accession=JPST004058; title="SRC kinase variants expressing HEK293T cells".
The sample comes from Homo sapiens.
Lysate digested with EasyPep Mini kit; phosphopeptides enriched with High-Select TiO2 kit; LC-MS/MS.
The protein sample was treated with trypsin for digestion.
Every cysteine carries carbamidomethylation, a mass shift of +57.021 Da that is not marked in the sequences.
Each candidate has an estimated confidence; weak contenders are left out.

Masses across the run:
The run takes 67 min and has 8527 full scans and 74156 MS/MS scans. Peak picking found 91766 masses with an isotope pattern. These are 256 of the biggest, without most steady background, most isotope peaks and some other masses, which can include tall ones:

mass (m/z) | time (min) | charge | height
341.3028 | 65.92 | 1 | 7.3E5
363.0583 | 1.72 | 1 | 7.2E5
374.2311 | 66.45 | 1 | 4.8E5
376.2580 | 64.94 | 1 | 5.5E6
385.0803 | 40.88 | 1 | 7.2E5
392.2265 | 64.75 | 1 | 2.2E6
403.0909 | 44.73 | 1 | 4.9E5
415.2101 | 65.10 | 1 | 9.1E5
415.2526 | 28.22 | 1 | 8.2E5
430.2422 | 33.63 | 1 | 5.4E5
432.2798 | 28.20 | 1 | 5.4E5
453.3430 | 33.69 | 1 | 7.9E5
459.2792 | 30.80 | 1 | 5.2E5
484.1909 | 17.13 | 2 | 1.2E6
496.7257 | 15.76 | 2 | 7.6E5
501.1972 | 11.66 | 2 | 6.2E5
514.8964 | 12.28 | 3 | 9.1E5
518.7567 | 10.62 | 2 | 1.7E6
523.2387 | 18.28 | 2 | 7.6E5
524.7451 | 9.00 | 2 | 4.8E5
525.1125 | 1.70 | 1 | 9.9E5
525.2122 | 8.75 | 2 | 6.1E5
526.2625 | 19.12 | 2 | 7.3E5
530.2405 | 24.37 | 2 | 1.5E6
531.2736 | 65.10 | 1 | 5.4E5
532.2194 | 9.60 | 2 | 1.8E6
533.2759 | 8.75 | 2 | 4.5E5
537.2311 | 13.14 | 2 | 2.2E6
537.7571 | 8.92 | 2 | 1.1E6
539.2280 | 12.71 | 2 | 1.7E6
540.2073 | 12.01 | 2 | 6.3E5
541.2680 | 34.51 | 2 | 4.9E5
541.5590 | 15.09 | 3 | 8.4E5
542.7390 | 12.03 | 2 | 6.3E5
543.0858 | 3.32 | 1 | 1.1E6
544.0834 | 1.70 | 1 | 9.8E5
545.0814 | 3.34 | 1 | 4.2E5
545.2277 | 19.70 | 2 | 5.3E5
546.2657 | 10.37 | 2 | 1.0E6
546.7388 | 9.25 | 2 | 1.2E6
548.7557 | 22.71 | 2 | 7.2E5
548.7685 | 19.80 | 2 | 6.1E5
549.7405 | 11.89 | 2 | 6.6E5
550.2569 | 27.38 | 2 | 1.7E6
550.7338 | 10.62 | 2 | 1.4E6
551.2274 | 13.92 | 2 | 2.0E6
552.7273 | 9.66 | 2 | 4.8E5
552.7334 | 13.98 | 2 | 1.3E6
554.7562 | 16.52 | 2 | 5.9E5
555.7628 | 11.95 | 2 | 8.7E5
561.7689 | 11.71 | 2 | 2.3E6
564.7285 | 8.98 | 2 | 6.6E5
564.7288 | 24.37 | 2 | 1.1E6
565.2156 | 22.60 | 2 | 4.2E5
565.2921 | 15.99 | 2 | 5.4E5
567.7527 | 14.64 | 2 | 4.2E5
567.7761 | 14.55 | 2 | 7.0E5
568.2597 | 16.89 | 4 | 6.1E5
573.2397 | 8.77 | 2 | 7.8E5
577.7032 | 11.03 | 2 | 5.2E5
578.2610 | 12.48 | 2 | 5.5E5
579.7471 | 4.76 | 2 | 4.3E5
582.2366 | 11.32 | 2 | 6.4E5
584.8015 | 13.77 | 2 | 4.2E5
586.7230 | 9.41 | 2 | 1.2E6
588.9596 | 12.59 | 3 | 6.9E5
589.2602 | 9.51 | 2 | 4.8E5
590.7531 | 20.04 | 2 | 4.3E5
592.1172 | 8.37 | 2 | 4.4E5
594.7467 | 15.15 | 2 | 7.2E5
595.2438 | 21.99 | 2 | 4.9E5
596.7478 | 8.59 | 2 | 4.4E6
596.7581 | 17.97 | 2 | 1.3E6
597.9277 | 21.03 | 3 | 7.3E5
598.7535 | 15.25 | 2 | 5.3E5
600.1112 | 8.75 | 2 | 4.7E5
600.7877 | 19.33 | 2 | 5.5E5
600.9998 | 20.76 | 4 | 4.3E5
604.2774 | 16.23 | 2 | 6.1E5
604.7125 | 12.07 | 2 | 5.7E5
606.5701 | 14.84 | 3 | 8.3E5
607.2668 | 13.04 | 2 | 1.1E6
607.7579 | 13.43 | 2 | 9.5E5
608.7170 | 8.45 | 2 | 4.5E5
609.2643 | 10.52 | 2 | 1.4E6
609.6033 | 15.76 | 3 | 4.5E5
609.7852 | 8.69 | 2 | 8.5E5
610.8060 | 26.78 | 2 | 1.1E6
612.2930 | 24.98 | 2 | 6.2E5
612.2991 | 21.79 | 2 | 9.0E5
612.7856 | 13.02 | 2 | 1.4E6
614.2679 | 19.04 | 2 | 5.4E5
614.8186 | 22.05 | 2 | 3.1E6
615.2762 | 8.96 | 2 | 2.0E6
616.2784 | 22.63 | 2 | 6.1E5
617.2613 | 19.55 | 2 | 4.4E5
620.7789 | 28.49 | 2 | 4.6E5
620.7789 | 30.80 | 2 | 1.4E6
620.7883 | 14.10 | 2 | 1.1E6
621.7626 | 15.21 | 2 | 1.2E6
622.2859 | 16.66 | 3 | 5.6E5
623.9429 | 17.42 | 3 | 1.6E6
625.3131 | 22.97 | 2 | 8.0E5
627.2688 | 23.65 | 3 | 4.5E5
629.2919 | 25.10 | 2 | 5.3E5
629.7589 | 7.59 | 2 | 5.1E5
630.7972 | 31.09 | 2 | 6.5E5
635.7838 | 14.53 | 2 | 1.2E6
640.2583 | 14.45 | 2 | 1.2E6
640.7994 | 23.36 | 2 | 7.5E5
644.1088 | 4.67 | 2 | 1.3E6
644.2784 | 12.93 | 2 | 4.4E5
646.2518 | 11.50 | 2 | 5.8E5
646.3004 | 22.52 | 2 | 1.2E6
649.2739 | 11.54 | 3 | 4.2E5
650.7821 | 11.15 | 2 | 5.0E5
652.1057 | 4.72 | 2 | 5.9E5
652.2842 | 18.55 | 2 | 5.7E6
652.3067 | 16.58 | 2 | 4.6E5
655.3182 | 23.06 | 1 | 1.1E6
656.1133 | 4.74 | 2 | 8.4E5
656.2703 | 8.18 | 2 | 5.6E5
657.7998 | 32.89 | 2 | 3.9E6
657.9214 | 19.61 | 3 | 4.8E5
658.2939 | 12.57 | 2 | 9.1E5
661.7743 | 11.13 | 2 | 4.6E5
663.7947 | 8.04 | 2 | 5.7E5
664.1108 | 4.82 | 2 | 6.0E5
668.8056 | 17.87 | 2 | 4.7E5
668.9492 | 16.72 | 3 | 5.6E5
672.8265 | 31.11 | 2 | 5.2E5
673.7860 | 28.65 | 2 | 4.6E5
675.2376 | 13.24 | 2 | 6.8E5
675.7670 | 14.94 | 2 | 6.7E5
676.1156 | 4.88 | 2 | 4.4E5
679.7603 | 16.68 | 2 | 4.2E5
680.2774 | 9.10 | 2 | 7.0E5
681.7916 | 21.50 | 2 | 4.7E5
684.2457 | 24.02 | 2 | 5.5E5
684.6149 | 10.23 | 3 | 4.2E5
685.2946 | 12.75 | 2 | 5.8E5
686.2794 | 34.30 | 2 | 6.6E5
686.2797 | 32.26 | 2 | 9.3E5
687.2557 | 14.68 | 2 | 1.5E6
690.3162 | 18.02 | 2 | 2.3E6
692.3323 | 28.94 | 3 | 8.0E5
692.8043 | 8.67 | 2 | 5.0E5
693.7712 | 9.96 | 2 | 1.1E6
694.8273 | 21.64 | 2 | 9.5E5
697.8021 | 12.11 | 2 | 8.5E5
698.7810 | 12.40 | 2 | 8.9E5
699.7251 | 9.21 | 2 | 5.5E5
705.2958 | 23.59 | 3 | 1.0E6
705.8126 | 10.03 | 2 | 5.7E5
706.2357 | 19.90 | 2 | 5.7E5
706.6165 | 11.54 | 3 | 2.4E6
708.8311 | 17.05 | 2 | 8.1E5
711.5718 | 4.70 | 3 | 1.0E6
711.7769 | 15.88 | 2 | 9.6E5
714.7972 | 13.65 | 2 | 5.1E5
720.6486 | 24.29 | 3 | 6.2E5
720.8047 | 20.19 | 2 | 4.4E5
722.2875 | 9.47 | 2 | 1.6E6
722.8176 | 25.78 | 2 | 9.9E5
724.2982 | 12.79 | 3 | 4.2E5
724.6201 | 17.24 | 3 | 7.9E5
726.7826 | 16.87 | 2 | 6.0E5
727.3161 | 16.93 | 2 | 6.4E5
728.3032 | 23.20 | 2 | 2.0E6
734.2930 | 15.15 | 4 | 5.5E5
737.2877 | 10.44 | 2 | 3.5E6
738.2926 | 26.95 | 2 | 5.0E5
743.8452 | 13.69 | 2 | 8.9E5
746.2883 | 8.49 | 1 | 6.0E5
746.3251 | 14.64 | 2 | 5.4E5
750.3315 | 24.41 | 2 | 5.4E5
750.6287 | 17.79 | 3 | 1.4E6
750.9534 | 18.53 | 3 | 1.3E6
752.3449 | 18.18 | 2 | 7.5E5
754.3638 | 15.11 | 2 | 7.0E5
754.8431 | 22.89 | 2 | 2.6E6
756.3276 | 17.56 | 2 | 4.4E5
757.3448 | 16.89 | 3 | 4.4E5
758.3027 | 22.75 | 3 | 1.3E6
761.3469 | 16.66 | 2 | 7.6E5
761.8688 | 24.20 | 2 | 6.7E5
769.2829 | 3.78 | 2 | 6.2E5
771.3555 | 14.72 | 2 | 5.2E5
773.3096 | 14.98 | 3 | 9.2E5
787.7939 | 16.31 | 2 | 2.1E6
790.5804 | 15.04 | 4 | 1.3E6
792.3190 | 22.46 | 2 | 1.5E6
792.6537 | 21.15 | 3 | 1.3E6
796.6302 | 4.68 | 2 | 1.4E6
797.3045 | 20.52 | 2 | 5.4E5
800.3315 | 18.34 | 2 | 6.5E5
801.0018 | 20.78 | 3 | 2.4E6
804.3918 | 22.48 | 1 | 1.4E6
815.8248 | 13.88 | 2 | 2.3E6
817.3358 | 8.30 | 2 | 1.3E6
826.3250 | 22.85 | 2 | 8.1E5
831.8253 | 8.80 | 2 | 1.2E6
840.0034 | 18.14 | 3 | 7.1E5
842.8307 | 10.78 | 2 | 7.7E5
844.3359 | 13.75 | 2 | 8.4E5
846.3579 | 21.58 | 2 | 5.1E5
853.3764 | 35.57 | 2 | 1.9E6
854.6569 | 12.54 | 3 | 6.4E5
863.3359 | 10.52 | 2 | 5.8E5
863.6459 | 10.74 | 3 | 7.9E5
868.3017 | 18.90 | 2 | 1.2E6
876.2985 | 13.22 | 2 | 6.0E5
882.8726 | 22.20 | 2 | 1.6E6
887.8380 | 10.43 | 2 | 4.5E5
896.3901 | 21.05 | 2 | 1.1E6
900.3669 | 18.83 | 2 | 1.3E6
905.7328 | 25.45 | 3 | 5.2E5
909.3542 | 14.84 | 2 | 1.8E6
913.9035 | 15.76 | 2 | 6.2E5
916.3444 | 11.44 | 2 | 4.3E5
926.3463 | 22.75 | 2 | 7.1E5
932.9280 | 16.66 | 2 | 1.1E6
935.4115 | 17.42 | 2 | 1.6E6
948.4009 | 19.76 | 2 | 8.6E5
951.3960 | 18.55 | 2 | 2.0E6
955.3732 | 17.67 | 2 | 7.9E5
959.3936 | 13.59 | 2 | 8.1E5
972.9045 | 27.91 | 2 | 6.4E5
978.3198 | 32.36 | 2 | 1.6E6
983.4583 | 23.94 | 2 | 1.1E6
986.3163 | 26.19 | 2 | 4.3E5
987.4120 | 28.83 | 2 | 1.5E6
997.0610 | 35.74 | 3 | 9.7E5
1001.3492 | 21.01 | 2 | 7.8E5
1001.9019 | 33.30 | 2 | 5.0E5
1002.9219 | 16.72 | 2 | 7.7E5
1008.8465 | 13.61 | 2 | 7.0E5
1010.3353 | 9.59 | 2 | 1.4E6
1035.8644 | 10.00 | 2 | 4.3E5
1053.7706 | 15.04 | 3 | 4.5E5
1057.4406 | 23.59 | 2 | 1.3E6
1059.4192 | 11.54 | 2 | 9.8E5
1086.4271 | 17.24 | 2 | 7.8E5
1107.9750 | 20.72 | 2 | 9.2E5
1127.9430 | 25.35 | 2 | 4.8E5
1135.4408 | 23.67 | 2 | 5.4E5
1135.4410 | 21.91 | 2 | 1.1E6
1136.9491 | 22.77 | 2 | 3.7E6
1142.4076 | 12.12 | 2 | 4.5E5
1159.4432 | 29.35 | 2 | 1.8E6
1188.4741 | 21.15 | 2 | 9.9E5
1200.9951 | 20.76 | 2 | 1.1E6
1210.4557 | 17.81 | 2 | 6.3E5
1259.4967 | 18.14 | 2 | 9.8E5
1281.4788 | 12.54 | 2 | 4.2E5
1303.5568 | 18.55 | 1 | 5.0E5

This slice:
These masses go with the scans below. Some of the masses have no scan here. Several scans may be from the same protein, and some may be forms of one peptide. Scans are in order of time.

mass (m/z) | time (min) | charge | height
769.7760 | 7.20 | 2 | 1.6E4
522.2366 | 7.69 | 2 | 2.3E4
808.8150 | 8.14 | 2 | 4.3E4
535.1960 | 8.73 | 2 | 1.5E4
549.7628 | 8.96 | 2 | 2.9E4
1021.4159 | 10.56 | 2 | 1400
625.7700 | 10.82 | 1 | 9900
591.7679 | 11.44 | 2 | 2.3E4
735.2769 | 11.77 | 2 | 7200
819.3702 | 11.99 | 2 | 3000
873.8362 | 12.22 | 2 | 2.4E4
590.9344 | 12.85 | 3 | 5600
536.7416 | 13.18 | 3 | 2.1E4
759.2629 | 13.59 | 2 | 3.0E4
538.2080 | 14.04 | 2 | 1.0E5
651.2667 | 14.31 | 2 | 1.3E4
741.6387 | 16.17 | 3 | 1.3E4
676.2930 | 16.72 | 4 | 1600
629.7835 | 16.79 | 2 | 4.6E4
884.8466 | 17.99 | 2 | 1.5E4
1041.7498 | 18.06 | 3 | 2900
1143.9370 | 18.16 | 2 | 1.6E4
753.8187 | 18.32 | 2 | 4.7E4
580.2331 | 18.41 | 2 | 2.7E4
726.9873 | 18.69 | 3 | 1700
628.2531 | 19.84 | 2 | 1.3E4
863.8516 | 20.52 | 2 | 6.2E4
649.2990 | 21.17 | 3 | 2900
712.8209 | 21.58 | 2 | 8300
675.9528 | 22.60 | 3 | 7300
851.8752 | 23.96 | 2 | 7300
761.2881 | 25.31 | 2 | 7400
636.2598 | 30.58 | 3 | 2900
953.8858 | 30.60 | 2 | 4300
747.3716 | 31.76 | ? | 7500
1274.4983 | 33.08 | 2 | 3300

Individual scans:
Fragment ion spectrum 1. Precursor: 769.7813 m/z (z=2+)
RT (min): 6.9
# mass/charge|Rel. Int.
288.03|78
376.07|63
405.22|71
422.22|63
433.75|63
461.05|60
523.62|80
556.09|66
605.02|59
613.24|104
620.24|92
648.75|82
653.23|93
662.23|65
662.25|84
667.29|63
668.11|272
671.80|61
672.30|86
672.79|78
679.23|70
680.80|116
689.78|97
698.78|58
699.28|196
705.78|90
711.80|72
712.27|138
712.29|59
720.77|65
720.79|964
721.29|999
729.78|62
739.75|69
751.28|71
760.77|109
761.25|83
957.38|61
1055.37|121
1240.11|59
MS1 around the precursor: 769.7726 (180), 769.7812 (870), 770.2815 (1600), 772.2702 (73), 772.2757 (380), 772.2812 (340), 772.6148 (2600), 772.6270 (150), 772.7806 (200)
Explained peaks:
y10^2 662.23
y10-H3PO4^2 613.24
y10-H2O^2 653.23
b9-H3PO4 1055.37
prec-H3PO4^2 720.79
prec-H2O^2 760.77
prec-NH3^2 761.25
prec-H3PO4^2 isotope 721.29
Putative peptide: SQGCS[+79.9663]RETS[+79.9663]PNR
Posterior probability: 35%
Close rivals: SQGCSRET[+79.9663]S[+79.9663]PNR (15%)
Source protein: CLIP-associating protein 1 (CLASP1, Q7Z460), if the peptide is right

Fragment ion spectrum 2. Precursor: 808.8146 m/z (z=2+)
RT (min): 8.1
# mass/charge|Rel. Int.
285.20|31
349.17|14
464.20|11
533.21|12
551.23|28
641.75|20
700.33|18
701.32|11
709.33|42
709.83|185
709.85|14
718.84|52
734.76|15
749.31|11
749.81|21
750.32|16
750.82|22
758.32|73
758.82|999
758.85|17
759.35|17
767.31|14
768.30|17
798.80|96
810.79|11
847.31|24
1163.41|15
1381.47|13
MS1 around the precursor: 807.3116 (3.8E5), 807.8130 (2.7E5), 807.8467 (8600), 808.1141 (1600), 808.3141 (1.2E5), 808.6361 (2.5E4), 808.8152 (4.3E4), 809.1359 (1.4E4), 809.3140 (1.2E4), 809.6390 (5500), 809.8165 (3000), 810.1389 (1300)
Explained peaks: no assignments
Putative peptide: CSM[+15.9949]CKY[+79.9663]ASVEASK
Posterior probability: 25%
Close rivals: CSM[+15.9949]CKYASVEAS[+79.9663]K (15%); CSM[+15.9949]CKYAS[+79.9663]VEASK (10%); CS[+79.9663]M[+15.9949]CKYASVEASK (10%)
Source protein: Transcriptional repressor CTCFL (CTCFL, Q8NI51), if the peptide is right

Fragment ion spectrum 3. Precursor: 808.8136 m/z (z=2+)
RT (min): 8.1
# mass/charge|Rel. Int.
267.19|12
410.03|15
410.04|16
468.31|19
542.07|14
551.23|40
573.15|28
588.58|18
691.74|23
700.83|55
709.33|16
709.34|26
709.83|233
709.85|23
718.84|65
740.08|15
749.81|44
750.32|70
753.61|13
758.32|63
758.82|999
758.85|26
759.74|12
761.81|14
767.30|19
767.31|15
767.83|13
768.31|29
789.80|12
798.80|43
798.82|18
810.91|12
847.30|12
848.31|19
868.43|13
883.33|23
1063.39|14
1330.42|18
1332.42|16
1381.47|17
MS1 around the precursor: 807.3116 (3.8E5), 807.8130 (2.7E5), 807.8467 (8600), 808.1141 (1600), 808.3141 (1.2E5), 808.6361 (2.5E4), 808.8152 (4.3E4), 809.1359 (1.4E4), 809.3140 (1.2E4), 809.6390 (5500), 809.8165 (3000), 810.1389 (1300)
Explained peaks: no assignments
Putative peptide: CSM[+15.9949]CKY[+79.9663]ASVEASK
Posterior probability: 30%
Close rivals: CSM[+15.9949]CKYAS[+79.9663]VEASK (10%); CSM[+15.9949]CKYASVEAS[+79.9663]K (10%); CS[+79.9663]M[+15.9949]CKYASVEASK (5%)
Source protein: Transcriptional repressor CTCFL (CTCFL, Q8NI51), if the peptide is right

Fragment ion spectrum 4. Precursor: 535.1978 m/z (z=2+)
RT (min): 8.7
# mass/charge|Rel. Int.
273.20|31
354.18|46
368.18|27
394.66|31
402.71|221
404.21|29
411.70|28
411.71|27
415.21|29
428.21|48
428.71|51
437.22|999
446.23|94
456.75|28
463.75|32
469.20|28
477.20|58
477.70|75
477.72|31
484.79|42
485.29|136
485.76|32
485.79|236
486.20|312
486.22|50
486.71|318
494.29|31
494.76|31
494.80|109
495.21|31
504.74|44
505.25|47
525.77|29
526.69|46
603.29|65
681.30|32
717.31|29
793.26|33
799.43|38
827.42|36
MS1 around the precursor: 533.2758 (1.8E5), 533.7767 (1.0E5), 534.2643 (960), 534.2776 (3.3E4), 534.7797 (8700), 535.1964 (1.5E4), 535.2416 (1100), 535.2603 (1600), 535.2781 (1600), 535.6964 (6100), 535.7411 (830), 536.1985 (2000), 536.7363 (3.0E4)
Explained peaks:
y6-H3PO4^2 354.18
y6-NH3^2 394.66
y7-H3PO4^2 402.71
prec-H3PO4^2 486.20
prec-NH3^2 526.69
prec-H3PO4^2 isotope 486.71
Putative peptide: S[+79.9663]PSYGRS[+79.9663]R
Posterior probability: 50%
Close rivals: S[+79.9663]PS[+79.9663]YGRSR (35%)
Source protein: Serine/arginine-rich splicing factor 1 (SRSF1, Q07955)

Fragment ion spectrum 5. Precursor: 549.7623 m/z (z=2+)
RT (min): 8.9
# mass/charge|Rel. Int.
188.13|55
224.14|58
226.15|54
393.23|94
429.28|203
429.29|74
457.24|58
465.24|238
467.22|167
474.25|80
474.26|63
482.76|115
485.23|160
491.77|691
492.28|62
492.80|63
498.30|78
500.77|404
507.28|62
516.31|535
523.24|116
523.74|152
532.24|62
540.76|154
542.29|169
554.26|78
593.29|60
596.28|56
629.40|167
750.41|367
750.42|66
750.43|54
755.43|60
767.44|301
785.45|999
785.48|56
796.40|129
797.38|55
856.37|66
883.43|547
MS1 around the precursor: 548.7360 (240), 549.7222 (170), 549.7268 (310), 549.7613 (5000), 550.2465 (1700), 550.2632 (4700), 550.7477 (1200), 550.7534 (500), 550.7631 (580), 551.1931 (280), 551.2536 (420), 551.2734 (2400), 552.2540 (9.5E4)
Explained peaks:
y4 429.28
y5 516.31
y6 629.40
y7 796.40
y8 883.43
y8-H3PO4 785.45
y8-H3PO4^2 393.23
b5-H3PO4 485.23
prec-H3PO4^2 500.77
prec-H2O^2 540.76
Putative peptide: SQSS[+79.9663]LSGKPK
Posterior probability: 90%
Close rivals: SQS[+79.9663]SLSGKPK (5%)
Source protein: Bridge-like lipid transfer protein family member 3B (BLTP3B, A0JNW5)

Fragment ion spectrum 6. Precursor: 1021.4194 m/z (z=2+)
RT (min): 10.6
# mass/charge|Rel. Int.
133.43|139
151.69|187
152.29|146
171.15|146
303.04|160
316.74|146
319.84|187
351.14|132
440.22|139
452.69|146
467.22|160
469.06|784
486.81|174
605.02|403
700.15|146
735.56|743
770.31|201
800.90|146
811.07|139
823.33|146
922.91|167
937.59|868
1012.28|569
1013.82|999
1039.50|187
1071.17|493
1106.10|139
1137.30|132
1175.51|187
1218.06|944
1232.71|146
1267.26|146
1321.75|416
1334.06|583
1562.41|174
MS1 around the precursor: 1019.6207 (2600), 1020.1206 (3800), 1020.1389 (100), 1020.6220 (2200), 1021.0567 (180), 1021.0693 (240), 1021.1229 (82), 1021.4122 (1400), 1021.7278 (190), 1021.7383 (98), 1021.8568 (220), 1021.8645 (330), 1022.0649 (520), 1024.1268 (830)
Explained peaks:
y6 823.33
Putative peptide: LDVFQSY[+79.9663]QSATHEQT[+79.9663]K
Posterior probability: 30%
Close rivals: LDVFQS[+79.9663]YQSATHEQT[+79.9663]K (10%); LDVFQSYQS[+79.9663]ATHEQT[+79.9663]K (5%)
Source protein: Golgin subfamily A member 4 (GOLGA4, Q13439), if the peptide is right

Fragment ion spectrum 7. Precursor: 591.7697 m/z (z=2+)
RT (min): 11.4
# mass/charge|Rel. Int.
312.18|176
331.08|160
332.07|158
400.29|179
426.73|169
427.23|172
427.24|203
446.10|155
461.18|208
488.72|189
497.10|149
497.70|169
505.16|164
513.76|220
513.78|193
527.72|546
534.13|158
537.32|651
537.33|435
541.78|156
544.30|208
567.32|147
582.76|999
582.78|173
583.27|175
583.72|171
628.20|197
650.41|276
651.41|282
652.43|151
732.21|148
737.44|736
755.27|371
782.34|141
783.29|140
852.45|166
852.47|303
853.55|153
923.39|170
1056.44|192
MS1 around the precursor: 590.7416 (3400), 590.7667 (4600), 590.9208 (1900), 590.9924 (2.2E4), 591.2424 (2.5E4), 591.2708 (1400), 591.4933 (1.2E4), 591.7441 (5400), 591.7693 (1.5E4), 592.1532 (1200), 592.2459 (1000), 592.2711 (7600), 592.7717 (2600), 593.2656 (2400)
Explained peaks:
y4 537.32
y5 650.41
y6 737.44
y7 852.47
y7^2 426.73
b3 446.10
b5-H2O 628.20
b7-H2O^2 461.18
prec-H2O^2 582.76
y7^2 isotope 427.23
Putative peptide: SY[+79.9663]DSLHRPK
Posterior probability: 60%
Close rivals: S[+79.9663]YDSLHRPK (40%)
Source protein: Protein enabled homolog (ENAH, Q8N8S7)

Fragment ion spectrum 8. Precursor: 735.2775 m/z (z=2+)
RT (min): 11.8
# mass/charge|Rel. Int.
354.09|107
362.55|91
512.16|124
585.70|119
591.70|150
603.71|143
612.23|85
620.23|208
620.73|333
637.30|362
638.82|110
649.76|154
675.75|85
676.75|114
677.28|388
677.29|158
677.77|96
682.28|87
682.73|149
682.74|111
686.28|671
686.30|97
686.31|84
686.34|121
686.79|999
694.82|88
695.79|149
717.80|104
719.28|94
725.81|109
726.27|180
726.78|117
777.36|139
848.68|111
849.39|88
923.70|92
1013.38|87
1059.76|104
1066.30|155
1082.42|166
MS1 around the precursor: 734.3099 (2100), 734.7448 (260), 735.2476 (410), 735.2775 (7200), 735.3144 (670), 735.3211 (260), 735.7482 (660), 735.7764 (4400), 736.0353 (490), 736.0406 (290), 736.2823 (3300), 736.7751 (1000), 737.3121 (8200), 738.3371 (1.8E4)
Explained peaks:
y7 777.36
y10^2 620.23
b8 1066.30
y9-H3PO4 1013.38
y11-H2O^2 675.75
prec-H3PO4^2 686.28
prec-H2O^2 726.27
Putative peptide: TEKS[+79.9663]S[+79.9663]EEDLSGK
Posterior probability: 85%
Source protein: NK-tumor recognition protein (NKTR, P30414)

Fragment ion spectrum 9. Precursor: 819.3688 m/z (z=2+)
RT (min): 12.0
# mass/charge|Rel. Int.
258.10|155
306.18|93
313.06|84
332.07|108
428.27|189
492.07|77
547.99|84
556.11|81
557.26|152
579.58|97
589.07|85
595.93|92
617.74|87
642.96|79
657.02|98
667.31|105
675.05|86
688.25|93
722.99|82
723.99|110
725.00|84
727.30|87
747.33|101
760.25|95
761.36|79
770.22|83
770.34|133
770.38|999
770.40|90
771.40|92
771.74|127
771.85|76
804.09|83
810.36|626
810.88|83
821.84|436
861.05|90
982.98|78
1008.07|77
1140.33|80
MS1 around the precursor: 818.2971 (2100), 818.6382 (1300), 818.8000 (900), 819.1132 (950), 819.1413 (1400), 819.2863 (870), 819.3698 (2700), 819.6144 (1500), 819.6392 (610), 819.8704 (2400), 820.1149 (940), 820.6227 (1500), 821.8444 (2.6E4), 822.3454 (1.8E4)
Explained peaks:
y3 428.27
b5 557.26
b6-H2O 667.31
prec-H3PO4^2 770.38
prec-H2O^2 810.36
Putative peptide: EVQAEQPSSSS[+79.9663]PRR
Posterior probability: 45%
Close rivals: EVQAEQPSSS[+79.9663]SPRR (5%)
Source protein: RNA-binding motif protein, X-linked 2 (RBMX2, Q9Y388), if the peptide is right

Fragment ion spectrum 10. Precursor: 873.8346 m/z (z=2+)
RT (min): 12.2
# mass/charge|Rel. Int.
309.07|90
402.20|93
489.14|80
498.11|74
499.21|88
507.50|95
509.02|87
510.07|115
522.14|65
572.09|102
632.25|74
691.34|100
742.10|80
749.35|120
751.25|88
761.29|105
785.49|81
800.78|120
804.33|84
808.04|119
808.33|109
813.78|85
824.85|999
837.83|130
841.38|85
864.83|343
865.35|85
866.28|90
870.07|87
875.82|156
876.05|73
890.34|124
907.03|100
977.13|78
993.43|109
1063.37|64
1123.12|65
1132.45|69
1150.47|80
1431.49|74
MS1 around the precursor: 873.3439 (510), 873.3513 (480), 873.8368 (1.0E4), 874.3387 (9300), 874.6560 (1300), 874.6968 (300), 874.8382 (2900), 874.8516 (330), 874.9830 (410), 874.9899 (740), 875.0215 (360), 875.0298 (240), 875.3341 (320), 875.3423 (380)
Explained peaks:
b4 402.20
b6 632.25
b7 761.29
b8 890.34
b13^2 751.25
b14^2 800.78
y10-H3PO4 1132.45
b5-H2O 499.21
prec-H3PO4^2 824.85
prec-H2O^2 864.83
internal DDEE 489.14
Putative peptide: TKGDDDEES[+79.9663]DEEAVK
Posterior probability: 99%
Source protein: U4/U6 small nuclear ribonucleoprotein Prp3 (PRPF3, O43395)

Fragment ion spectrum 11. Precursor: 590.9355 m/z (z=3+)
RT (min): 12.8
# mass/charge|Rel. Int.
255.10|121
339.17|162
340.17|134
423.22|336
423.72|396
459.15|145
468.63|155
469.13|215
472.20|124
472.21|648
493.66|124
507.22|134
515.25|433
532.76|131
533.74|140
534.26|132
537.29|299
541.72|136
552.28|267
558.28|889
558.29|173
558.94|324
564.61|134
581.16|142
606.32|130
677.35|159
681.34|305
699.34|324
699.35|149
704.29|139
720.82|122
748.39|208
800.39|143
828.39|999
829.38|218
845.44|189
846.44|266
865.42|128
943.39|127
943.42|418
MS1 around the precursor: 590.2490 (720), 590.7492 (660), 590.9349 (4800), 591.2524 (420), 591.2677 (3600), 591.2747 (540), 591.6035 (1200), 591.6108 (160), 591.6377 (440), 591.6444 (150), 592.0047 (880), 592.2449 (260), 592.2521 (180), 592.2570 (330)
Explained peaks:
y4 537.29
y5 704.29
y8 943.42
y8^2 472.21
b5 515.25
b7 699.34
b8 828.39
b11^2 534.26
y5-H3PO4 606.32
y6-H3PO4 677.35
y6-H3PO4^2 339.17
y7-H3PO4 748.39
y8-H3PO4 845.44
y8-H3PO4^2 423.22
b7-H2O 681.34
a8 800.39
prec-H3PO4^3 558.28
Putative peptide: RTADAPSEPAAS[+79.9663]PHQR
Posterior probability: 90%
Source protein: Protein FAM171A1 (FAM171A1, Q5VUB5)

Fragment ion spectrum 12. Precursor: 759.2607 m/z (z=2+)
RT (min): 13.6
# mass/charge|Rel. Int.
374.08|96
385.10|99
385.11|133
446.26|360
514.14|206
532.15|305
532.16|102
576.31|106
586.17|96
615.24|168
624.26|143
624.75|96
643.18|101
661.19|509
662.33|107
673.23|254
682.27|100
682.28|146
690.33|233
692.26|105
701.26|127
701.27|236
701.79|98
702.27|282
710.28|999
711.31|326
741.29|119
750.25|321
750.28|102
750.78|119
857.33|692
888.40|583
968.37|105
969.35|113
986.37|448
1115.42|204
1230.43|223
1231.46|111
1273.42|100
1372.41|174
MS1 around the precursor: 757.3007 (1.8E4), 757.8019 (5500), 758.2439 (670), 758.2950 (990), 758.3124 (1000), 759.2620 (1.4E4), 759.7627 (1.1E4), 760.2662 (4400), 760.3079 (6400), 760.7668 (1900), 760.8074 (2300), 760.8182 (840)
Explained peaks:
y4 446.26
y6 690.33
y7 857.33
y8 986.37
y9 1115.42
y10 1230.43
y11^2 673.23
b5 532.15
b6 661.19
y8-H3PO4 888.40
y8-H2O 968.37
y8-NH3 969.35
b4-H2O 385.10
b5-H2O 514.14
b6-H2O 643.18
b12-H3PO4 1273.42
prec-H3PO4^2 710.28
prec-H2O^2 750.25
Putative peptide: GDDDEES[+79.9663]DEEAVK
Posterior probability: 99%
Source protein: U4/U6 small nuclear ribonucleoprotein Prp3 (PRPF3, O43395)

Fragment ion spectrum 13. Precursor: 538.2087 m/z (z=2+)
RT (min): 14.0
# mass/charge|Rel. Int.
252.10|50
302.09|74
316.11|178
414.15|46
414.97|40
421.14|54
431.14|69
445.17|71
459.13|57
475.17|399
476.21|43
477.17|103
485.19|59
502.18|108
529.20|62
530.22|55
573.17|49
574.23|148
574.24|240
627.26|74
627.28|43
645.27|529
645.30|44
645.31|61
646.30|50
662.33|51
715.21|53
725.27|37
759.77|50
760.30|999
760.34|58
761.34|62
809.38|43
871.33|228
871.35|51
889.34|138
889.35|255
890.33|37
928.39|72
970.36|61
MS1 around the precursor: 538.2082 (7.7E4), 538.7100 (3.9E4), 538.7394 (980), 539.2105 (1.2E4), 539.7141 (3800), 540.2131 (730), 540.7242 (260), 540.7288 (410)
Explained peaks:
y3 475.17
y4 574.24
y5 645.27
y6 760.30
y7 889.34
y7^2 445.17
b3 316.11
b4 431.14
b5 502.18
y7-H2O 871.33
prec-H2O^2 529.20
Putative peptide: DAEDAVY[+79.9663]GR
Posterior probability: 99%
Source protein: Serine/arginine-rich splicing factor 1 (SRSF1, Q07955)

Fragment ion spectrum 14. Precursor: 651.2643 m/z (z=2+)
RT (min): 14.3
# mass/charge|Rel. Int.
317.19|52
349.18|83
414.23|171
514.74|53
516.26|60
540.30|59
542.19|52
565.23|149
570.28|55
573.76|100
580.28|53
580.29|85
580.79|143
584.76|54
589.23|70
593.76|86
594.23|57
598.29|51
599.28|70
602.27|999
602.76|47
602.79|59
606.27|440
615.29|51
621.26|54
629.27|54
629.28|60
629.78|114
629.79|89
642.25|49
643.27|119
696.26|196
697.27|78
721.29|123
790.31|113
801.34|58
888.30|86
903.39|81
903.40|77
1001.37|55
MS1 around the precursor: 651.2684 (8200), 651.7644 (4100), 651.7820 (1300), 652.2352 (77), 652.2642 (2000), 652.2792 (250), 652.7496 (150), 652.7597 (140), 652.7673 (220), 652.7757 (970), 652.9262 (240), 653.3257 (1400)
Explained peaks:
y3 349.18
y5 606.27
y6 721.29
y8 1001.37
y9^2 565.23
b4 414.23
b6 696.26
y5-NH3 589.23
y7-H3PO4 790.31
y8-H3PO4 903.40
y10-H3PO4^2 573.76
prec-H3PO4^2 602.27
prec-H2O^2 642.25
Putative peptide: GDKLS[+79.9663]DPCSSR
Posterior probability: 99%
Source protein: NK-tumor recognition protein (NKTR, P30414)

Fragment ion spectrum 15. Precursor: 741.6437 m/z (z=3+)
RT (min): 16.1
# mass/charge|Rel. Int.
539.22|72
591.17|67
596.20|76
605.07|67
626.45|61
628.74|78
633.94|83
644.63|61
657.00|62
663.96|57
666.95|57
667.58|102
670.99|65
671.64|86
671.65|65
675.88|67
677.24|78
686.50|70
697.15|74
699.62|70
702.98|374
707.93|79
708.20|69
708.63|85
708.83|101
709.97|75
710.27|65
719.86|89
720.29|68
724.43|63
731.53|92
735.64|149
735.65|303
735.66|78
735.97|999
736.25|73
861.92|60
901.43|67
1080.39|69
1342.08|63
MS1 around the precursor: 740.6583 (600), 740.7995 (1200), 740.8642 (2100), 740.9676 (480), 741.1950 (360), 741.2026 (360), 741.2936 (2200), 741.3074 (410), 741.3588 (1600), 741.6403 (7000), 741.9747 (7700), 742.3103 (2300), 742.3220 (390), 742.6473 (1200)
Explained peaks:
prec-H2O^3 735.64
prec-NH3^3 735.97
Putative peptide: QPPYS[+79.9663]PHHSPTPSPHGS[+79.9663]PR
Posterior probability: 10%
Close rivals: QPPYS[+79.9663]PHHS[+79.9663]PTPSPHGSPR (10%); QPPYS[+79.9663]PHHSPTPS[+79.9663]PHGSPR (5%); QPPYSPHHS[+79.9663]PTPSPHGS[+79.9663]PR (5%)
Source protein: Nuclear factor of activated T-cells, cytoplasmic 1 (NFATC1, O95644), if the peptide is right

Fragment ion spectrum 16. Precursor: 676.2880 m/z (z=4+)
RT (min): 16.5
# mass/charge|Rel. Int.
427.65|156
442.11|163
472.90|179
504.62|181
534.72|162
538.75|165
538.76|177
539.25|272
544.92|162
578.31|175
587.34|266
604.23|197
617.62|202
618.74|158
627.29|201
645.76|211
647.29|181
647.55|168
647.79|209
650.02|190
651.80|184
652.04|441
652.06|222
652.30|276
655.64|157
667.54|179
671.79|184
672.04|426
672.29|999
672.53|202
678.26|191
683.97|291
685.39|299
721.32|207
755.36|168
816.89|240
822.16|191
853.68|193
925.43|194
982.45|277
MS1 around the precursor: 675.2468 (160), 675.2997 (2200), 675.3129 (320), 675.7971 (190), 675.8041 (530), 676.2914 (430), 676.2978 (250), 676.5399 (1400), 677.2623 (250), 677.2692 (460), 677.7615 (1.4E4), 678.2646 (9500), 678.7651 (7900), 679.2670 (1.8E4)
Explained peaks:
y12^2 652.30
y13^3 472.90
y15^2 816.89
y15^3 544.92
y18^2 982.45
b7^2 427.65
prec-H3PO4^4 651.80
prec-H2O^4 671.79
prec-NH3^4 672.04
prec-H3PO4^4 isotope 652.06
prec-NH3^4 isotope 672.29
prec-NH3^4 2nd isotope 672.53
Putative peptide: QRGS[+79.9663]ETDTDSEIHESASDKDSLSK
Posterior probability: 20%
Close rivals: QRGSET[+79.9663]DTDSEIHESASDKDSLSK (10%); QRGSETDTDSEIHESASDKDSLS[+79.9663]K (5%); QRGSETDTDSEIHESASDKDS[+79.9663]LSK (5%)
Source protein: Protein PRRC2C (PRRC2C, Q9Y520), if the peptide is right

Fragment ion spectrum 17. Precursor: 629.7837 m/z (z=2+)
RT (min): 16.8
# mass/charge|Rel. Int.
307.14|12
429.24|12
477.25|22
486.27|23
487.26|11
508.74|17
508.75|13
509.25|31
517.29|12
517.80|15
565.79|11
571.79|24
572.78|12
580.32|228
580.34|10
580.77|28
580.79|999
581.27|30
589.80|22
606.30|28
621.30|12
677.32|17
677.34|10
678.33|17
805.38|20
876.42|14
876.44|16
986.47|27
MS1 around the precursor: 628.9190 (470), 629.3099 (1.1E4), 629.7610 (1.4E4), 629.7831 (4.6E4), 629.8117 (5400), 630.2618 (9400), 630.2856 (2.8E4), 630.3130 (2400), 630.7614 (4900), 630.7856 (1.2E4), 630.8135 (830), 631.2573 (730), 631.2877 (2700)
Explained peaks:
y4 486.27
y7^2 429.24
b9-H3PO4 986.47
prec-H3PO4^2 580.79
Putative peptide: S[+79.9663]FSSQRPVDR
Posterior probability: 60%
Close rivals: SFS[+79.9663]SQRPVDR (20%); SFSS[+79.9663]QRPVDR (5%)
Source protein: Protein PRRC2C (PRRC2C, Q9Y520)

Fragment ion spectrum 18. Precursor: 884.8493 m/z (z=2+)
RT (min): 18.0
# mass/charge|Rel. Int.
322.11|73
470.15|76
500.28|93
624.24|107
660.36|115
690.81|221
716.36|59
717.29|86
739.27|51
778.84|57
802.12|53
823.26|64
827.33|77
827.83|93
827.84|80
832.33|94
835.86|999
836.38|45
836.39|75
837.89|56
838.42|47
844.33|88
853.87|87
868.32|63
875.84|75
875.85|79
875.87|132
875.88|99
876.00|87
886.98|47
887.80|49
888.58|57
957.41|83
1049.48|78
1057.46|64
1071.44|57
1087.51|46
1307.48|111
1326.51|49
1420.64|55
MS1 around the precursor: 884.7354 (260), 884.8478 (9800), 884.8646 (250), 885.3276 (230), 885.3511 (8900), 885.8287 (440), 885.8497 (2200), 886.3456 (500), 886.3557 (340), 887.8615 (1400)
Explained peaks:
y6 660.36
y14^2 827.33
b11 1307.48
b3-H2O 322.11
b6-H3PO4 624.24
prec-H3PO4^2 835.86
prec-H2O^2 875.84
y14^2 isotope 827.83
Putative peptide: DHSSQS[+79.9663]EEEVVEGEK
Posterior probability: 35%
Close rivals: DHS[+79.9663]SQSEEEVVEGEK (35%); DHSS[+79.9663]QSEEEVVEGEK (20%)
Source protein: BCL2/adenovirus E1B 19 kDa protein-interacting protein 3-like (BNIP3L, O60238)

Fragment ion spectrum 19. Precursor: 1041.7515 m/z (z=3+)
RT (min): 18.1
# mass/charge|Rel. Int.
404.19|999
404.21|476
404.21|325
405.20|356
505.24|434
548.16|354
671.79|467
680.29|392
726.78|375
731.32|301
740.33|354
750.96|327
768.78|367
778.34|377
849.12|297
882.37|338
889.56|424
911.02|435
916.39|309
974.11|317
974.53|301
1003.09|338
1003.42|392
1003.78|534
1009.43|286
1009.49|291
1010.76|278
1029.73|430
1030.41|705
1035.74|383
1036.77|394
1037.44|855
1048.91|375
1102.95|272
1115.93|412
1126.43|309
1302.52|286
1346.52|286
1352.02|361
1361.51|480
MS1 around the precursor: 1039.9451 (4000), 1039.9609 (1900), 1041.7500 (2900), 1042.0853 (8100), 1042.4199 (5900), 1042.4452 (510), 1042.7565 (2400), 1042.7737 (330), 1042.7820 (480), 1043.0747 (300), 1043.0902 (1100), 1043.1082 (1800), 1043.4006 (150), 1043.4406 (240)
Explained peaks:
y3 404.19
y4 505.24
y7 778.34
y20^2 1048.91
b15^2 680.29
b23^2 1115.93
b11-H2O 1009.43
b15-NH3^2 671.79
b20-H3PO4^2 916.39
b28-NH3^2 1352.02
prec-H2O^3 1035.74
Putative peptide: HSSNSSSGPVSSSSATQSS[+79.9663]SSDVDSDATPCK
Posterior probability: 10%
Close rivals: HSSNSSSGPVSSSSATQS[+79.9663]SSSDVDSDATPCK (10%); HSSNSSSGPVSSSSATQSSS[+79.9663]SDVDSDATPCK (10%)
Source protein: Isoform 3 of Terminal nucleotidyltransferase 4B (TENT4B, Q8NDF8-3) (or a close relative), if the peptide is right

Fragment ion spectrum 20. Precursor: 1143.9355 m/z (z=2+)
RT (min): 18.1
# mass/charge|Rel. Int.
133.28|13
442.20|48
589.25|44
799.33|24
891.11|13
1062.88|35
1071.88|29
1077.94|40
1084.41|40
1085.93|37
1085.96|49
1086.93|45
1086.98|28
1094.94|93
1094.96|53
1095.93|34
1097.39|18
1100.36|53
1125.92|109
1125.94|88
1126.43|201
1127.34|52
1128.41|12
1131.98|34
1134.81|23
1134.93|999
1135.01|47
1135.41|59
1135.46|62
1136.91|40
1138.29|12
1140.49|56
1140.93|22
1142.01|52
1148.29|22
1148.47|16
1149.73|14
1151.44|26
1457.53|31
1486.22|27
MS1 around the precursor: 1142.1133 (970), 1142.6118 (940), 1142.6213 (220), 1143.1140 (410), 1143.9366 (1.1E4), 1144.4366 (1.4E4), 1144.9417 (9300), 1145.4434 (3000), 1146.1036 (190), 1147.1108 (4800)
Explained peaks:
y7 799.33
b6 589.25
prec-H3PO4^2 1094.94
prec-H2O^2 1134.93
prec-NH3^2 1135.41
Putative peptide: EESTAAS[+79.9663]ETTEGSQGDS[+79.9663]KNAK
Posterior probability: 10%
Close rivals: EESTAASETTEGS[+79.9663]QGDS[+79.9663]KNAK (10%); EESTAASETT[+79.9663]EGSQGDS[+79.9663]KNAK (5%)
Source protein: CREB-binding protein (CREBBP, Q92793), if the peptide is right

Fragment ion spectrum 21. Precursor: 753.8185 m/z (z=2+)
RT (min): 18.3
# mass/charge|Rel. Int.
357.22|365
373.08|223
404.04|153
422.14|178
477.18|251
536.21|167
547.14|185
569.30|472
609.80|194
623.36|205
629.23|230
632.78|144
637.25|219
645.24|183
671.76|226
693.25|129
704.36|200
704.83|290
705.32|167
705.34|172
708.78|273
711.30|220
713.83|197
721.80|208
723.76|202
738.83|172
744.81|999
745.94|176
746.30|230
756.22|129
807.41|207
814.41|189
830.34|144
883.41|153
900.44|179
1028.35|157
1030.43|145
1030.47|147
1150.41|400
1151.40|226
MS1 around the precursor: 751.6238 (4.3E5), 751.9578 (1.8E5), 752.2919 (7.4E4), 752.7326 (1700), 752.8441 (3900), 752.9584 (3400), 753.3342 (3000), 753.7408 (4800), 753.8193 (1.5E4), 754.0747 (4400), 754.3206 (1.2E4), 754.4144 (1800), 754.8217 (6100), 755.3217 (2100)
Explained peaks:
y3 477.18
y5 693.25
y9 1150.41
b3 357.22
b5 569.30
b9 1030.47
b10^2 637.25
y10-NH3^2 645.24
b8-H2O 883.41
b11-H2O^2 671.76
prec-H3PO4^2 704.83
prec-H2O^2 744.81
internal EY[+79.9663] 373.08
Putative peptide: SIRPDNMSEY[+79.9663]SK
Posterior probability: 90%
Source protein: Histone deacetylase 2 (HDAC2, Q92769) (or a close relative)

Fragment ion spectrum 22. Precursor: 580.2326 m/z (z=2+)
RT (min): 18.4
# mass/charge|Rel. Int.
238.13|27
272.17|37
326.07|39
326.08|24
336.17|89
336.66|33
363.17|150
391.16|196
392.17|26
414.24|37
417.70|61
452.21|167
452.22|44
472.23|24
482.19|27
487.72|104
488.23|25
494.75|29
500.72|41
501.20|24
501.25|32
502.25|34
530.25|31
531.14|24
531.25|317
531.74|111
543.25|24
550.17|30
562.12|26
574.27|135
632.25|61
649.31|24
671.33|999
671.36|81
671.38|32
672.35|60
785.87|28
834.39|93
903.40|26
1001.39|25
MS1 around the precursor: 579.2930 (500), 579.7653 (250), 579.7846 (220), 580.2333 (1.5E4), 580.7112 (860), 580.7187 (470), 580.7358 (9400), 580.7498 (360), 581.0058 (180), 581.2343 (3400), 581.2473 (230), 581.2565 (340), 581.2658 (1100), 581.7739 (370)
Explained peaks:
y4 414.24
y5 574.27
y6 671.33
y6^2 336.17
y7 834.39
y7^2 417.70
y8 1001.39
y8^2 501.20
b3 326.07
y8-H3PO4 903.40
y8-H3PO4^2 452.21
y9-H3PO4^2 487.72
b4-H3PO4 391.16
prec-H3PO4^2 531.25
Putative peptide: SAS[+79.9663]YPCAAPR
Posterior probability: 70%
Source protein: Autophagy-related protein 9A (ATG9A, Q7Z3C6), if the peptide is right

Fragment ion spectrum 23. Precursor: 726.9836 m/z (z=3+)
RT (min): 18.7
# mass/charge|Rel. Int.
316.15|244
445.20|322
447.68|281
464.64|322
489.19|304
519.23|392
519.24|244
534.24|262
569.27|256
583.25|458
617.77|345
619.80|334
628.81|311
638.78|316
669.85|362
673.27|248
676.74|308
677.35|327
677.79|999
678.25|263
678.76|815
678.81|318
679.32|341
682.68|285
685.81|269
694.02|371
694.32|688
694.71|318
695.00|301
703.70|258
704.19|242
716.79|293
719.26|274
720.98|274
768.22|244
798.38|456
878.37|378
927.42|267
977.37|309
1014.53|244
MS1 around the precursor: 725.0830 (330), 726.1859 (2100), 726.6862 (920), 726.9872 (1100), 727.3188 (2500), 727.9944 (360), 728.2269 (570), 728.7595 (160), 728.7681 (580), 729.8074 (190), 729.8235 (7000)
Explained peaks:
y7 798.38
y8 927.42
b10^2 583.25
y10-H2O^2 534.24
b8-H2O 977.37
b8-H2O^2 489.19
b13-H3PO4^2 685.81
prec-H3PO4^3 694.32
prec-H2O^3 720.98
internal ESV 316.15
internal ESVE 445.20
Putative peptide: NS[+79.9663]RTEEPTVASESVENGHR
Posterior probability: 20%
Close rivals: NSRT[+79.9663]EEPTVASESVENGHR (15%); NSRTEEPTVAS[+79.9663]ESVENGHR (10%); NSRTEEPT[+79.9663]VASESVENGHR (10%)
Source protein: Nuclear receptor coactivator 6 (NCOA6, Q14686), if the peptide is right

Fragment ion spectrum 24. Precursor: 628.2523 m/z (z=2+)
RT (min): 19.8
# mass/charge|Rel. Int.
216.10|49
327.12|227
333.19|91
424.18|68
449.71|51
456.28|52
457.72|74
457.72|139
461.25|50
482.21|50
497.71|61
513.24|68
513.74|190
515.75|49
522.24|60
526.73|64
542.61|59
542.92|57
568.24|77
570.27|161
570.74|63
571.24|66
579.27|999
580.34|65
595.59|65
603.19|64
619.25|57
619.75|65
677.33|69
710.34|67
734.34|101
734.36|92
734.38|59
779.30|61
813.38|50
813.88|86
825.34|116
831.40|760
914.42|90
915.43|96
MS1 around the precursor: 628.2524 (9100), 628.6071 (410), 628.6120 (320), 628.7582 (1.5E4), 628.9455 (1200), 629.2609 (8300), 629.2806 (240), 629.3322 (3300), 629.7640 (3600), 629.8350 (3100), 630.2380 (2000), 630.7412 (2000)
Explained peaks:
y2 333.19
y3 461.25
y5 677.33
y6 734.34
y7 831.40
y9^2 571.24
y7-H2O 813.38
y8-H3PO4 914.42
y8-H3PO4^2 457.72
y8-H2O^2 497.71
y9-H3PO4^2 522.24
b4-H3PO4 327.12
b5-H3PO4 424.18
b7-H3PO4 568.24
b9-H3PO4 825.34
a3 216.10
prec-H3PO4^2 579.27
prec-H2O^2 619.25
prec-NH3^2 619.75
y8-H3PO4 isotope 915.43
Putative peptide: GGET[+79.9663]PGSEQWK
Posterior probability: 99%
Source protein: C-Jun-amino-terminal kinase-interacting protein 4 (SPAG9, O60271)

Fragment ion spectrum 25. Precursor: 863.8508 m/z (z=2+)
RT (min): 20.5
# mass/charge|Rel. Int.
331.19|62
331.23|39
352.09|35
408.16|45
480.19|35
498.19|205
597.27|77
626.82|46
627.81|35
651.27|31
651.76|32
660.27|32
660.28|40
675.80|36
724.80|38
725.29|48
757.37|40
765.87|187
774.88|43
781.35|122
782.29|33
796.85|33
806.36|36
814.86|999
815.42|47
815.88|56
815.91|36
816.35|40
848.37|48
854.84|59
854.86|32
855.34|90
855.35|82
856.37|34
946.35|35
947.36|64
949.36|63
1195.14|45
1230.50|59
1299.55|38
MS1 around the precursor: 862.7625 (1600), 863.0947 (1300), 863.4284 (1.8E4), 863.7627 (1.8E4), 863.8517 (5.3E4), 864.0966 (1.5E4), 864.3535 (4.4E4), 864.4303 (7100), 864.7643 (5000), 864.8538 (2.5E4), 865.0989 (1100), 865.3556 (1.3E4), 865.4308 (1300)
Explained peaks:
y3 331.19
y4 498.19
y5 597.27
y7 781.35
y11^2 660.28
y12^2 724.80
b3 408.16
b7 946.35
y4-H2O 480.19
y11-H2O^2 651.27
y11-NH3^2 651.76
y12-H3PO4^2 675.80
b7-H3PO4 848.37
b13-NH3^2 782.29
prec-H3PO4^2 814.86
prec-H2O^2 854.84
prec-NH3^2 855.34
internal S[+79.9663]PS 352.09
Putative peptide: FMEQSRS[+79.9663]PSVS[+79.9663]PSK
Posterior probability: 55%
Close rivals: FMEQS[+79.9663]RSPSVS[+79.9663]PSK (25%); FMEQSRS[+79.9663]PSVSPS[+79.9663]K (5%)
Source protein: Syndetin (VPS50, Q96JG6)

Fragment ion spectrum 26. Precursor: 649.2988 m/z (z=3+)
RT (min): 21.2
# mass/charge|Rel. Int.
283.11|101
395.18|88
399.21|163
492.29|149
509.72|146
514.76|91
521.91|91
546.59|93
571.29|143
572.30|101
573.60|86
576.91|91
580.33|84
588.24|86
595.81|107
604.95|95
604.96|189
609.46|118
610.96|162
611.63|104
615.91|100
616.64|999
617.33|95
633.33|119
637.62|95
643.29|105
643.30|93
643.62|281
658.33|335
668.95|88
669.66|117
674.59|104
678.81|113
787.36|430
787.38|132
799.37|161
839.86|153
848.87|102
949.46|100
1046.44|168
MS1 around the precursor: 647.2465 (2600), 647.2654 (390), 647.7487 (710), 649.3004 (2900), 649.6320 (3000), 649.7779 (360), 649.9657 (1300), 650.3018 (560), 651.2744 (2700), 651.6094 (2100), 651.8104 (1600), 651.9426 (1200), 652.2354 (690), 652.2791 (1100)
Explained peaks:
y3 399.21
y5 571.29
y6 658.33
y7 787.36
y9^2 514.76
b4 492.29
y13-H3PO4^2 678.81
y15-H3PO4^2 799.37
prec-H3PO4^3 616.64
prec-H2O^3 643.30
prec-NH3^3 643.62
Putative peptide: LHQLS[+79.9663]GSDQLESTAHSR
Posterior probability: 55%
Close rivals: LHQLSGS[+79.9663]DQLESTAHSR (45%)
Source protein: C-Jun-amino-terminal kinase-interacting protein 4 (SPAG9, O60271)

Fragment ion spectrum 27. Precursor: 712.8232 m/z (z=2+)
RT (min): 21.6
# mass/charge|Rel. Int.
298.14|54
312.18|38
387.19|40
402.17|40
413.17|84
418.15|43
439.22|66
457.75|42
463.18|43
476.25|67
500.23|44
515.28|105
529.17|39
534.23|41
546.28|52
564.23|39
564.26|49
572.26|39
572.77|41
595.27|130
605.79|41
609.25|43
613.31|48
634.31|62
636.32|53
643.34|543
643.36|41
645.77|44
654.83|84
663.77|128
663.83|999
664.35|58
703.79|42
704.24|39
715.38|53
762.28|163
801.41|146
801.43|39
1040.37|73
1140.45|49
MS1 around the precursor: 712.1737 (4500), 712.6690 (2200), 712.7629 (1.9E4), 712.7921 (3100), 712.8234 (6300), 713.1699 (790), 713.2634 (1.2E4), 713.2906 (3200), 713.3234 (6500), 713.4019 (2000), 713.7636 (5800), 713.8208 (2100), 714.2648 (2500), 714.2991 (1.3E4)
Explained peaks:
y2 312.18
y4 546.28
y5 643.34
y7 801.41
y8^2 457.75
y10^2 572.77
y10-NH3^2 564.26
b3-H3PO4 298.14
b4-H3PO4 413.17
prec-H3PO4^2 663.83
internal DLSA 387.19
Putative peptide: S[+79.9663]LDDLSAPPHHR
Posterior probability: 99%
Source protein: Coiled-coil domain-containing protein 85C (CCDC85C, A6NKD9)

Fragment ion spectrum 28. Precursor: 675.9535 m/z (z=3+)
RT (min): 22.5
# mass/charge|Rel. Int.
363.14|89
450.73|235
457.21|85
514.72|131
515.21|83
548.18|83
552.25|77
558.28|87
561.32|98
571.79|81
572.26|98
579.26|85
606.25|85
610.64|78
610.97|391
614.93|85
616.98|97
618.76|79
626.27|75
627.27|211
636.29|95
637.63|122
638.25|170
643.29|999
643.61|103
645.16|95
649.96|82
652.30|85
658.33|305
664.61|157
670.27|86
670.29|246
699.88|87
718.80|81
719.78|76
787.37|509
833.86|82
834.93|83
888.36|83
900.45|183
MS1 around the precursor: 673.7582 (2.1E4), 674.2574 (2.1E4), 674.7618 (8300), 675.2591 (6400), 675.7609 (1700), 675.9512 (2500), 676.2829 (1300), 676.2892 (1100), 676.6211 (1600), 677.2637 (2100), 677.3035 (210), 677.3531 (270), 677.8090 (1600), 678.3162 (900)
Explained peaks:
y6 658.33
y7 787.37
y8 900.45
y8^2 450.73
y15^2 888.36
y13-H3PO4^2 718.80
b5-H3PO4 561.32
b9-H3PO4^2 514.72
b15-H3PO4^2 833.86
prec-H3PO4^3 643.29
prec-NH3^3 670.27
Putative peptide: LHQLS[+79.9663]GS[+79.9663]DQLESTAHSR
Posterior probability: 90%
Source protein: C-Jun-amino-terminal kinase-interacting protein 4 (SPAG9, O60271)

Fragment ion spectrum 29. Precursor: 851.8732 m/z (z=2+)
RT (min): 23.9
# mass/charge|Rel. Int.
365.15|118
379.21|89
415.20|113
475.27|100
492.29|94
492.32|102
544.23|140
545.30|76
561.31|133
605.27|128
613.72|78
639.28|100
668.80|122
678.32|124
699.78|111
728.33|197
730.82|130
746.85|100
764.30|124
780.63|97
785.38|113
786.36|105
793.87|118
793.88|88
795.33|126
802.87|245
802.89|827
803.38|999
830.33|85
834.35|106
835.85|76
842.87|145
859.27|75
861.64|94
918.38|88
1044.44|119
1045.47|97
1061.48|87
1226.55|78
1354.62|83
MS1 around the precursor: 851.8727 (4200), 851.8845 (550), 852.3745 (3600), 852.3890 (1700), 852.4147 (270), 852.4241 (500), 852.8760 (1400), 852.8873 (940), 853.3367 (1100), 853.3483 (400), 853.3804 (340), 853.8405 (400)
Explained peaks:
y4 415.20
y5 544.23
y7 785.38
y10 1044.44
y14^2 795.33
b3 379.21
b4 492.29
b8 918.38
y12-H3PO4 1226.55
y13-H3PO4 1354.62
b4-NH3 475.27
b5-H3PO4 561.31
prec-H3PO4^2 802.89
prec-H2O^2 842.87
Putative peptide: LHQLS[+79.9663]GSDQLESTAH
Posterior probability: 85%
Close rivals: LHQLSGS[+79.9663]DQLESTAH (15%)
Source protein: C-Jun-amino-terminal kinase-interacting protein 4 (SPAG9, O60271)

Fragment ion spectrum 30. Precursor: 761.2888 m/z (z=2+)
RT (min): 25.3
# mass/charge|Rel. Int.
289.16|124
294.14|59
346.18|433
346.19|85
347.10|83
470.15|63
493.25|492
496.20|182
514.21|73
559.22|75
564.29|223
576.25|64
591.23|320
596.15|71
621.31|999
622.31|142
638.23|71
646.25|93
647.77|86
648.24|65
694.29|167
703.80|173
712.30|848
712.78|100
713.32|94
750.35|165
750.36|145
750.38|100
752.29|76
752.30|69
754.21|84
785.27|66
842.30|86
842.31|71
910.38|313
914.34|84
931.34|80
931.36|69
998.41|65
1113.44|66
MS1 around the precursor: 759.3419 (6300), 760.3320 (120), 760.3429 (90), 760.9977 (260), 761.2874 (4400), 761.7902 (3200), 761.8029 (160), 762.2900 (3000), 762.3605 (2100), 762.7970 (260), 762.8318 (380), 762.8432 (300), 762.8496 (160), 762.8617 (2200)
Explained peaks:
y3 289.16
y4 346.18
y5 493.25
y6 564.29
y7 621.31
y8 750.35
y9 910.38
y12-H3PO4^2 591.23
y13-H3PO4^2 647.77
b5-H3PO4 514.21
b6-H2O 754.21
b9-H3PO4 931.34
prec-H3PO4^2 712.30
prec-H2O^2 752.29
internal CEG 347.10
Putative peptide: ELSDS[+79.9663]CEGAFGGGR
Posterior probability: 55%
Close rivals: ELS[+79.9663]DSCEGAFGGGR (40%)
Source protein: Serine/threonine-protein kinase WNK2 (WNK2, Q9Y3S1)

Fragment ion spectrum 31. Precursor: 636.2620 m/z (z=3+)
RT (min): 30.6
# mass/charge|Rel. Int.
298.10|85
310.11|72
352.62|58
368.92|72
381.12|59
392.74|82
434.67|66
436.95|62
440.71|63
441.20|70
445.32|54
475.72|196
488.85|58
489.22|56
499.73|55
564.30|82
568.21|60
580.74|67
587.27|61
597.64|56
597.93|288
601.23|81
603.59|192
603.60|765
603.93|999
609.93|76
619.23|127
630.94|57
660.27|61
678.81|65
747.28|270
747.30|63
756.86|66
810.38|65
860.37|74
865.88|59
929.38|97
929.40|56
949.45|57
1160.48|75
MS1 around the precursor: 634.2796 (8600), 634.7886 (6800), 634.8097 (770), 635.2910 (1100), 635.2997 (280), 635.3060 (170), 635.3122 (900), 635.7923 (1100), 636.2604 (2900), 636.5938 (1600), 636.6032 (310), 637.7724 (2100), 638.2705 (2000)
Explained peaks:
y8^2 440.71
y10 1160.48
y10^2 580.74
b2 298.10
b5 619.23
b5^2 310.11
b6 747.28
b7 860.37
b5-H2O 601.23
b8-H3PO4 929.40
prec-H3PO4^3 603.60
internal CGY 381.12
y8^2 isotope 441.20
prec-H3PO4^3 isotope 603.93
Putative peptide: HCGYTQLS[+79.9663]PFSEDSAK
Posterior probability: 85%
Source protein: Ubiquitin carboxyl-terminal hydrolase 54 (USP54, Q70EL1)

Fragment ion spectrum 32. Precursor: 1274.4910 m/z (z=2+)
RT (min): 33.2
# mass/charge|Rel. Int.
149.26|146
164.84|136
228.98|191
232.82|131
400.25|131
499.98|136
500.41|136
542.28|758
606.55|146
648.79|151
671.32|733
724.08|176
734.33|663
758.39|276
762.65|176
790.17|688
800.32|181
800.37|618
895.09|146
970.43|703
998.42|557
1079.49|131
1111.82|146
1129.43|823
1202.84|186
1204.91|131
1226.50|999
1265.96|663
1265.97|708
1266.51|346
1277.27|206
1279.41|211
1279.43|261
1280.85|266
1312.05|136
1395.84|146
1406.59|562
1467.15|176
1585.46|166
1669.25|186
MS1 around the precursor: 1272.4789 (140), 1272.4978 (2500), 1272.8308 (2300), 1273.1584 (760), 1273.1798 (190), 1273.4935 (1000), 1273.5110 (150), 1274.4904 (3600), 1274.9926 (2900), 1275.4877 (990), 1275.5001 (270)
Explained peaks:
y6 734.33
b5 542.28
b6 671.32
b7 800.37
b9-H2O 998.42
prec-NH3^2 1265.97
Putative peptide: LADLEEESESWDNS[+79.9663]EAEEEEK
Posterior probability: 45%
Close rivals: LADLEEESES[+79.9663]WDNSEAEEEEK (10%); LADLEEES[+79.9663]ESWDNSEAEEEEK (5%)
Source protein: Folliculin (FLCN, Q8NFG4), if the peptide is right

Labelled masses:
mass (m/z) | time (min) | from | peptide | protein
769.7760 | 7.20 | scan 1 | SQGCS[+79.9663]RETS[+79.9663]PNR (only a guess) | CLASP1, if the peptide is right
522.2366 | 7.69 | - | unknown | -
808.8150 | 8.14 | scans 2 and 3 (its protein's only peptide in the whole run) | CSM[+15.9949]CKY[+79.9663]ASVEASK (only a guess) | CTCFL, if the peptide is right (rests on one peptide)
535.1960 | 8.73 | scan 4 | S[+79.9663]PSYGRS[+79.9663]R (site uncertain) | SRSF1
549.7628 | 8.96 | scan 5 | SQSS[+79.9663]LSGKPK (site uncertain) | BLTP3B
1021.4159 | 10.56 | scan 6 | LDVFQSY[+79.9663]QSATHEQT[+79.9663]K (only a guess) | GOLGA4, if the peptide is right
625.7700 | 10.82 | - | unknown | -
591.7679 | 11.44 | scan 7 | SY[+79.9663]DSLHRPK (site uncertain) | ENAH
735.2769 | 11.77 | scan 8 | TEKS[+79.9663]S[+79.9663]EEDLSGK | NKTR
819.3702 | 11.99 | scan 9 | EVQAEQPSSSS[+79.9663]PRR (only a guess) | RBMX2, if the peptide is right
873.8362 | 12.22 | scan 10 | TKGDDDEES[+79.9663]DEEAVK | PRPF3
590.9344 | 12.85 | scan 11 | RTADAPSEPAAS[+79.9663]PHQR | FAM171A1
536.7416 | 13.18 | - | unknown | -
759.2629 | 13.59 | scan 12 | GDDDEES[+79.9663]DEEAVK | PRPF3
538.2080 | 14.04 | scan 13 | DAEDAVY[+79.9663]GR | SRSF1
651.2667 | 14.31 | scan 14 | GDKLS[+79.9663]DPCSSR | NKTR
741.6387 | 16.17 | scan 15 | QPPYS[+79.9663]PHHSPTPSPHGS[+79.9663]PR (only a guess) | NFATC1, if the peptide is right
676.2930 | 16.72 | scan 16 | QRGS[+79.9663]ETDTDSEIHESASDKDSLSK (only a guess) | PRRC2C, if the peptide is right
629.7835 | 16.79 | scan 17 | S[+79.9663]FSSQRPVDR (site uncertain) | PRRC2C
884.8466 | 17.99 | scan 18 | DHSSQS[+79.9663]EEEVVEGEK (site uncertain) | BNIP3L
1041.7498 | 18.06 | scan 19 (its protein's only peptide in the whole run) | HSSNSSSGPVSSSSATQSS[+79.9663]SSDVDSDATPCK (only a guess) | TENT4B (or a close relative), if the peptide is right (rests on one peptide)
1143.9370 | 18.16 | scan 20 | EESTAAS[+79.9663]ETTEGSQGDS[+79.9663]KNAK (only a guess) | CREBBP, if the peptide is right
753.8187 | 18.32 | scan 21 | SIRPDNMSEY[+79.9663]SK | HDAC2 (or a close relative)
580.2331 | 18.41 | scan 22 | SAS[+79.9663]YPCAAPR (uncertain) | ATG9A, if the peptide is right
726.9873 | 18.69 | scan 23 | NS[+79.9663]RTEEPTVASESVENGHR (only a guess) | NCOA6, if the peptide is right
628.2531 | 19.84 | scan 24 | GGET[+79.9663]PGSEQWK | SPAG9
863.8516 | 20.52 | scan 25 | FMEQSRS[+79.9663]PSVS[+79.9663]PSK (site uncertain) | VPS50
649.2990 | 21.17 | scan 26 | LHQLS[+79.9663]GSDQLESTAHSR (site uncertain) | SPAG9
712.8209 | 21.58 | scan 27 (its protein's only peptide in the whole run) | S[+79.9663]LDDLSAPPHHR | CCDC85C (rests on one peptide)
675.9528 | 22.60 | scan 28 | LHQLS[+79.9663]GS[+79.9663]DQLESTAHSR | SPAG9
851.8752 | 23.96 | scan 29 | LHQLS[+79.9663]GSDQLESTAH (site uncertain) | SPAG9
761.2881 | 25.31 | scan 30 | ELSDS[+79.9663]CEGAFGGGR (site uncertain) | WNK2
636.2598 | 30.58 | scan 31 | HCGYTQLS[+79.9663]PFSEDSAK | USP54
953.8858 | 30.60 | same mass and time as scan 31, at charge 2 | HCGYTQLS[+79.9663]PFSEDSAK | USP54
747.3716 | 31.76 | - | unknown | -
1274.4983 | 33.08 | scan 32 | LADLEEESESWDNS[+79.9663]EAEEEEK (only a guess) | FLCN, if the peptide is right

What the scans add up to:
- Scans 4 and 13: 2 peptides of Serine/arginine-rich splicing factor 1 (SRSF1, Q07955). These scans cover residues 66-74 and 199-206 of its 248 residues.
- Scans 8 and 14: 2 peptides of NK-tumor recognition protein (NKTR, P30414). These scans cover residues 386-396 and 1058-1069 of its 1462 residues.
- Scans 10 and 12: 2 peptides of U4/U6 small nuclear ribonucleoprotein Prp3 (PRPF3, O43395). These scans cover residues 611-625 of its 683 residues.
- Scans 24, 26, 28 and 29: 3 peptides of C-Jun-amino-terminal kinase-interacting protein 4 (SPAG9, O60271). These scans cover residues 179-195 and 223-233 of its 1321 residues.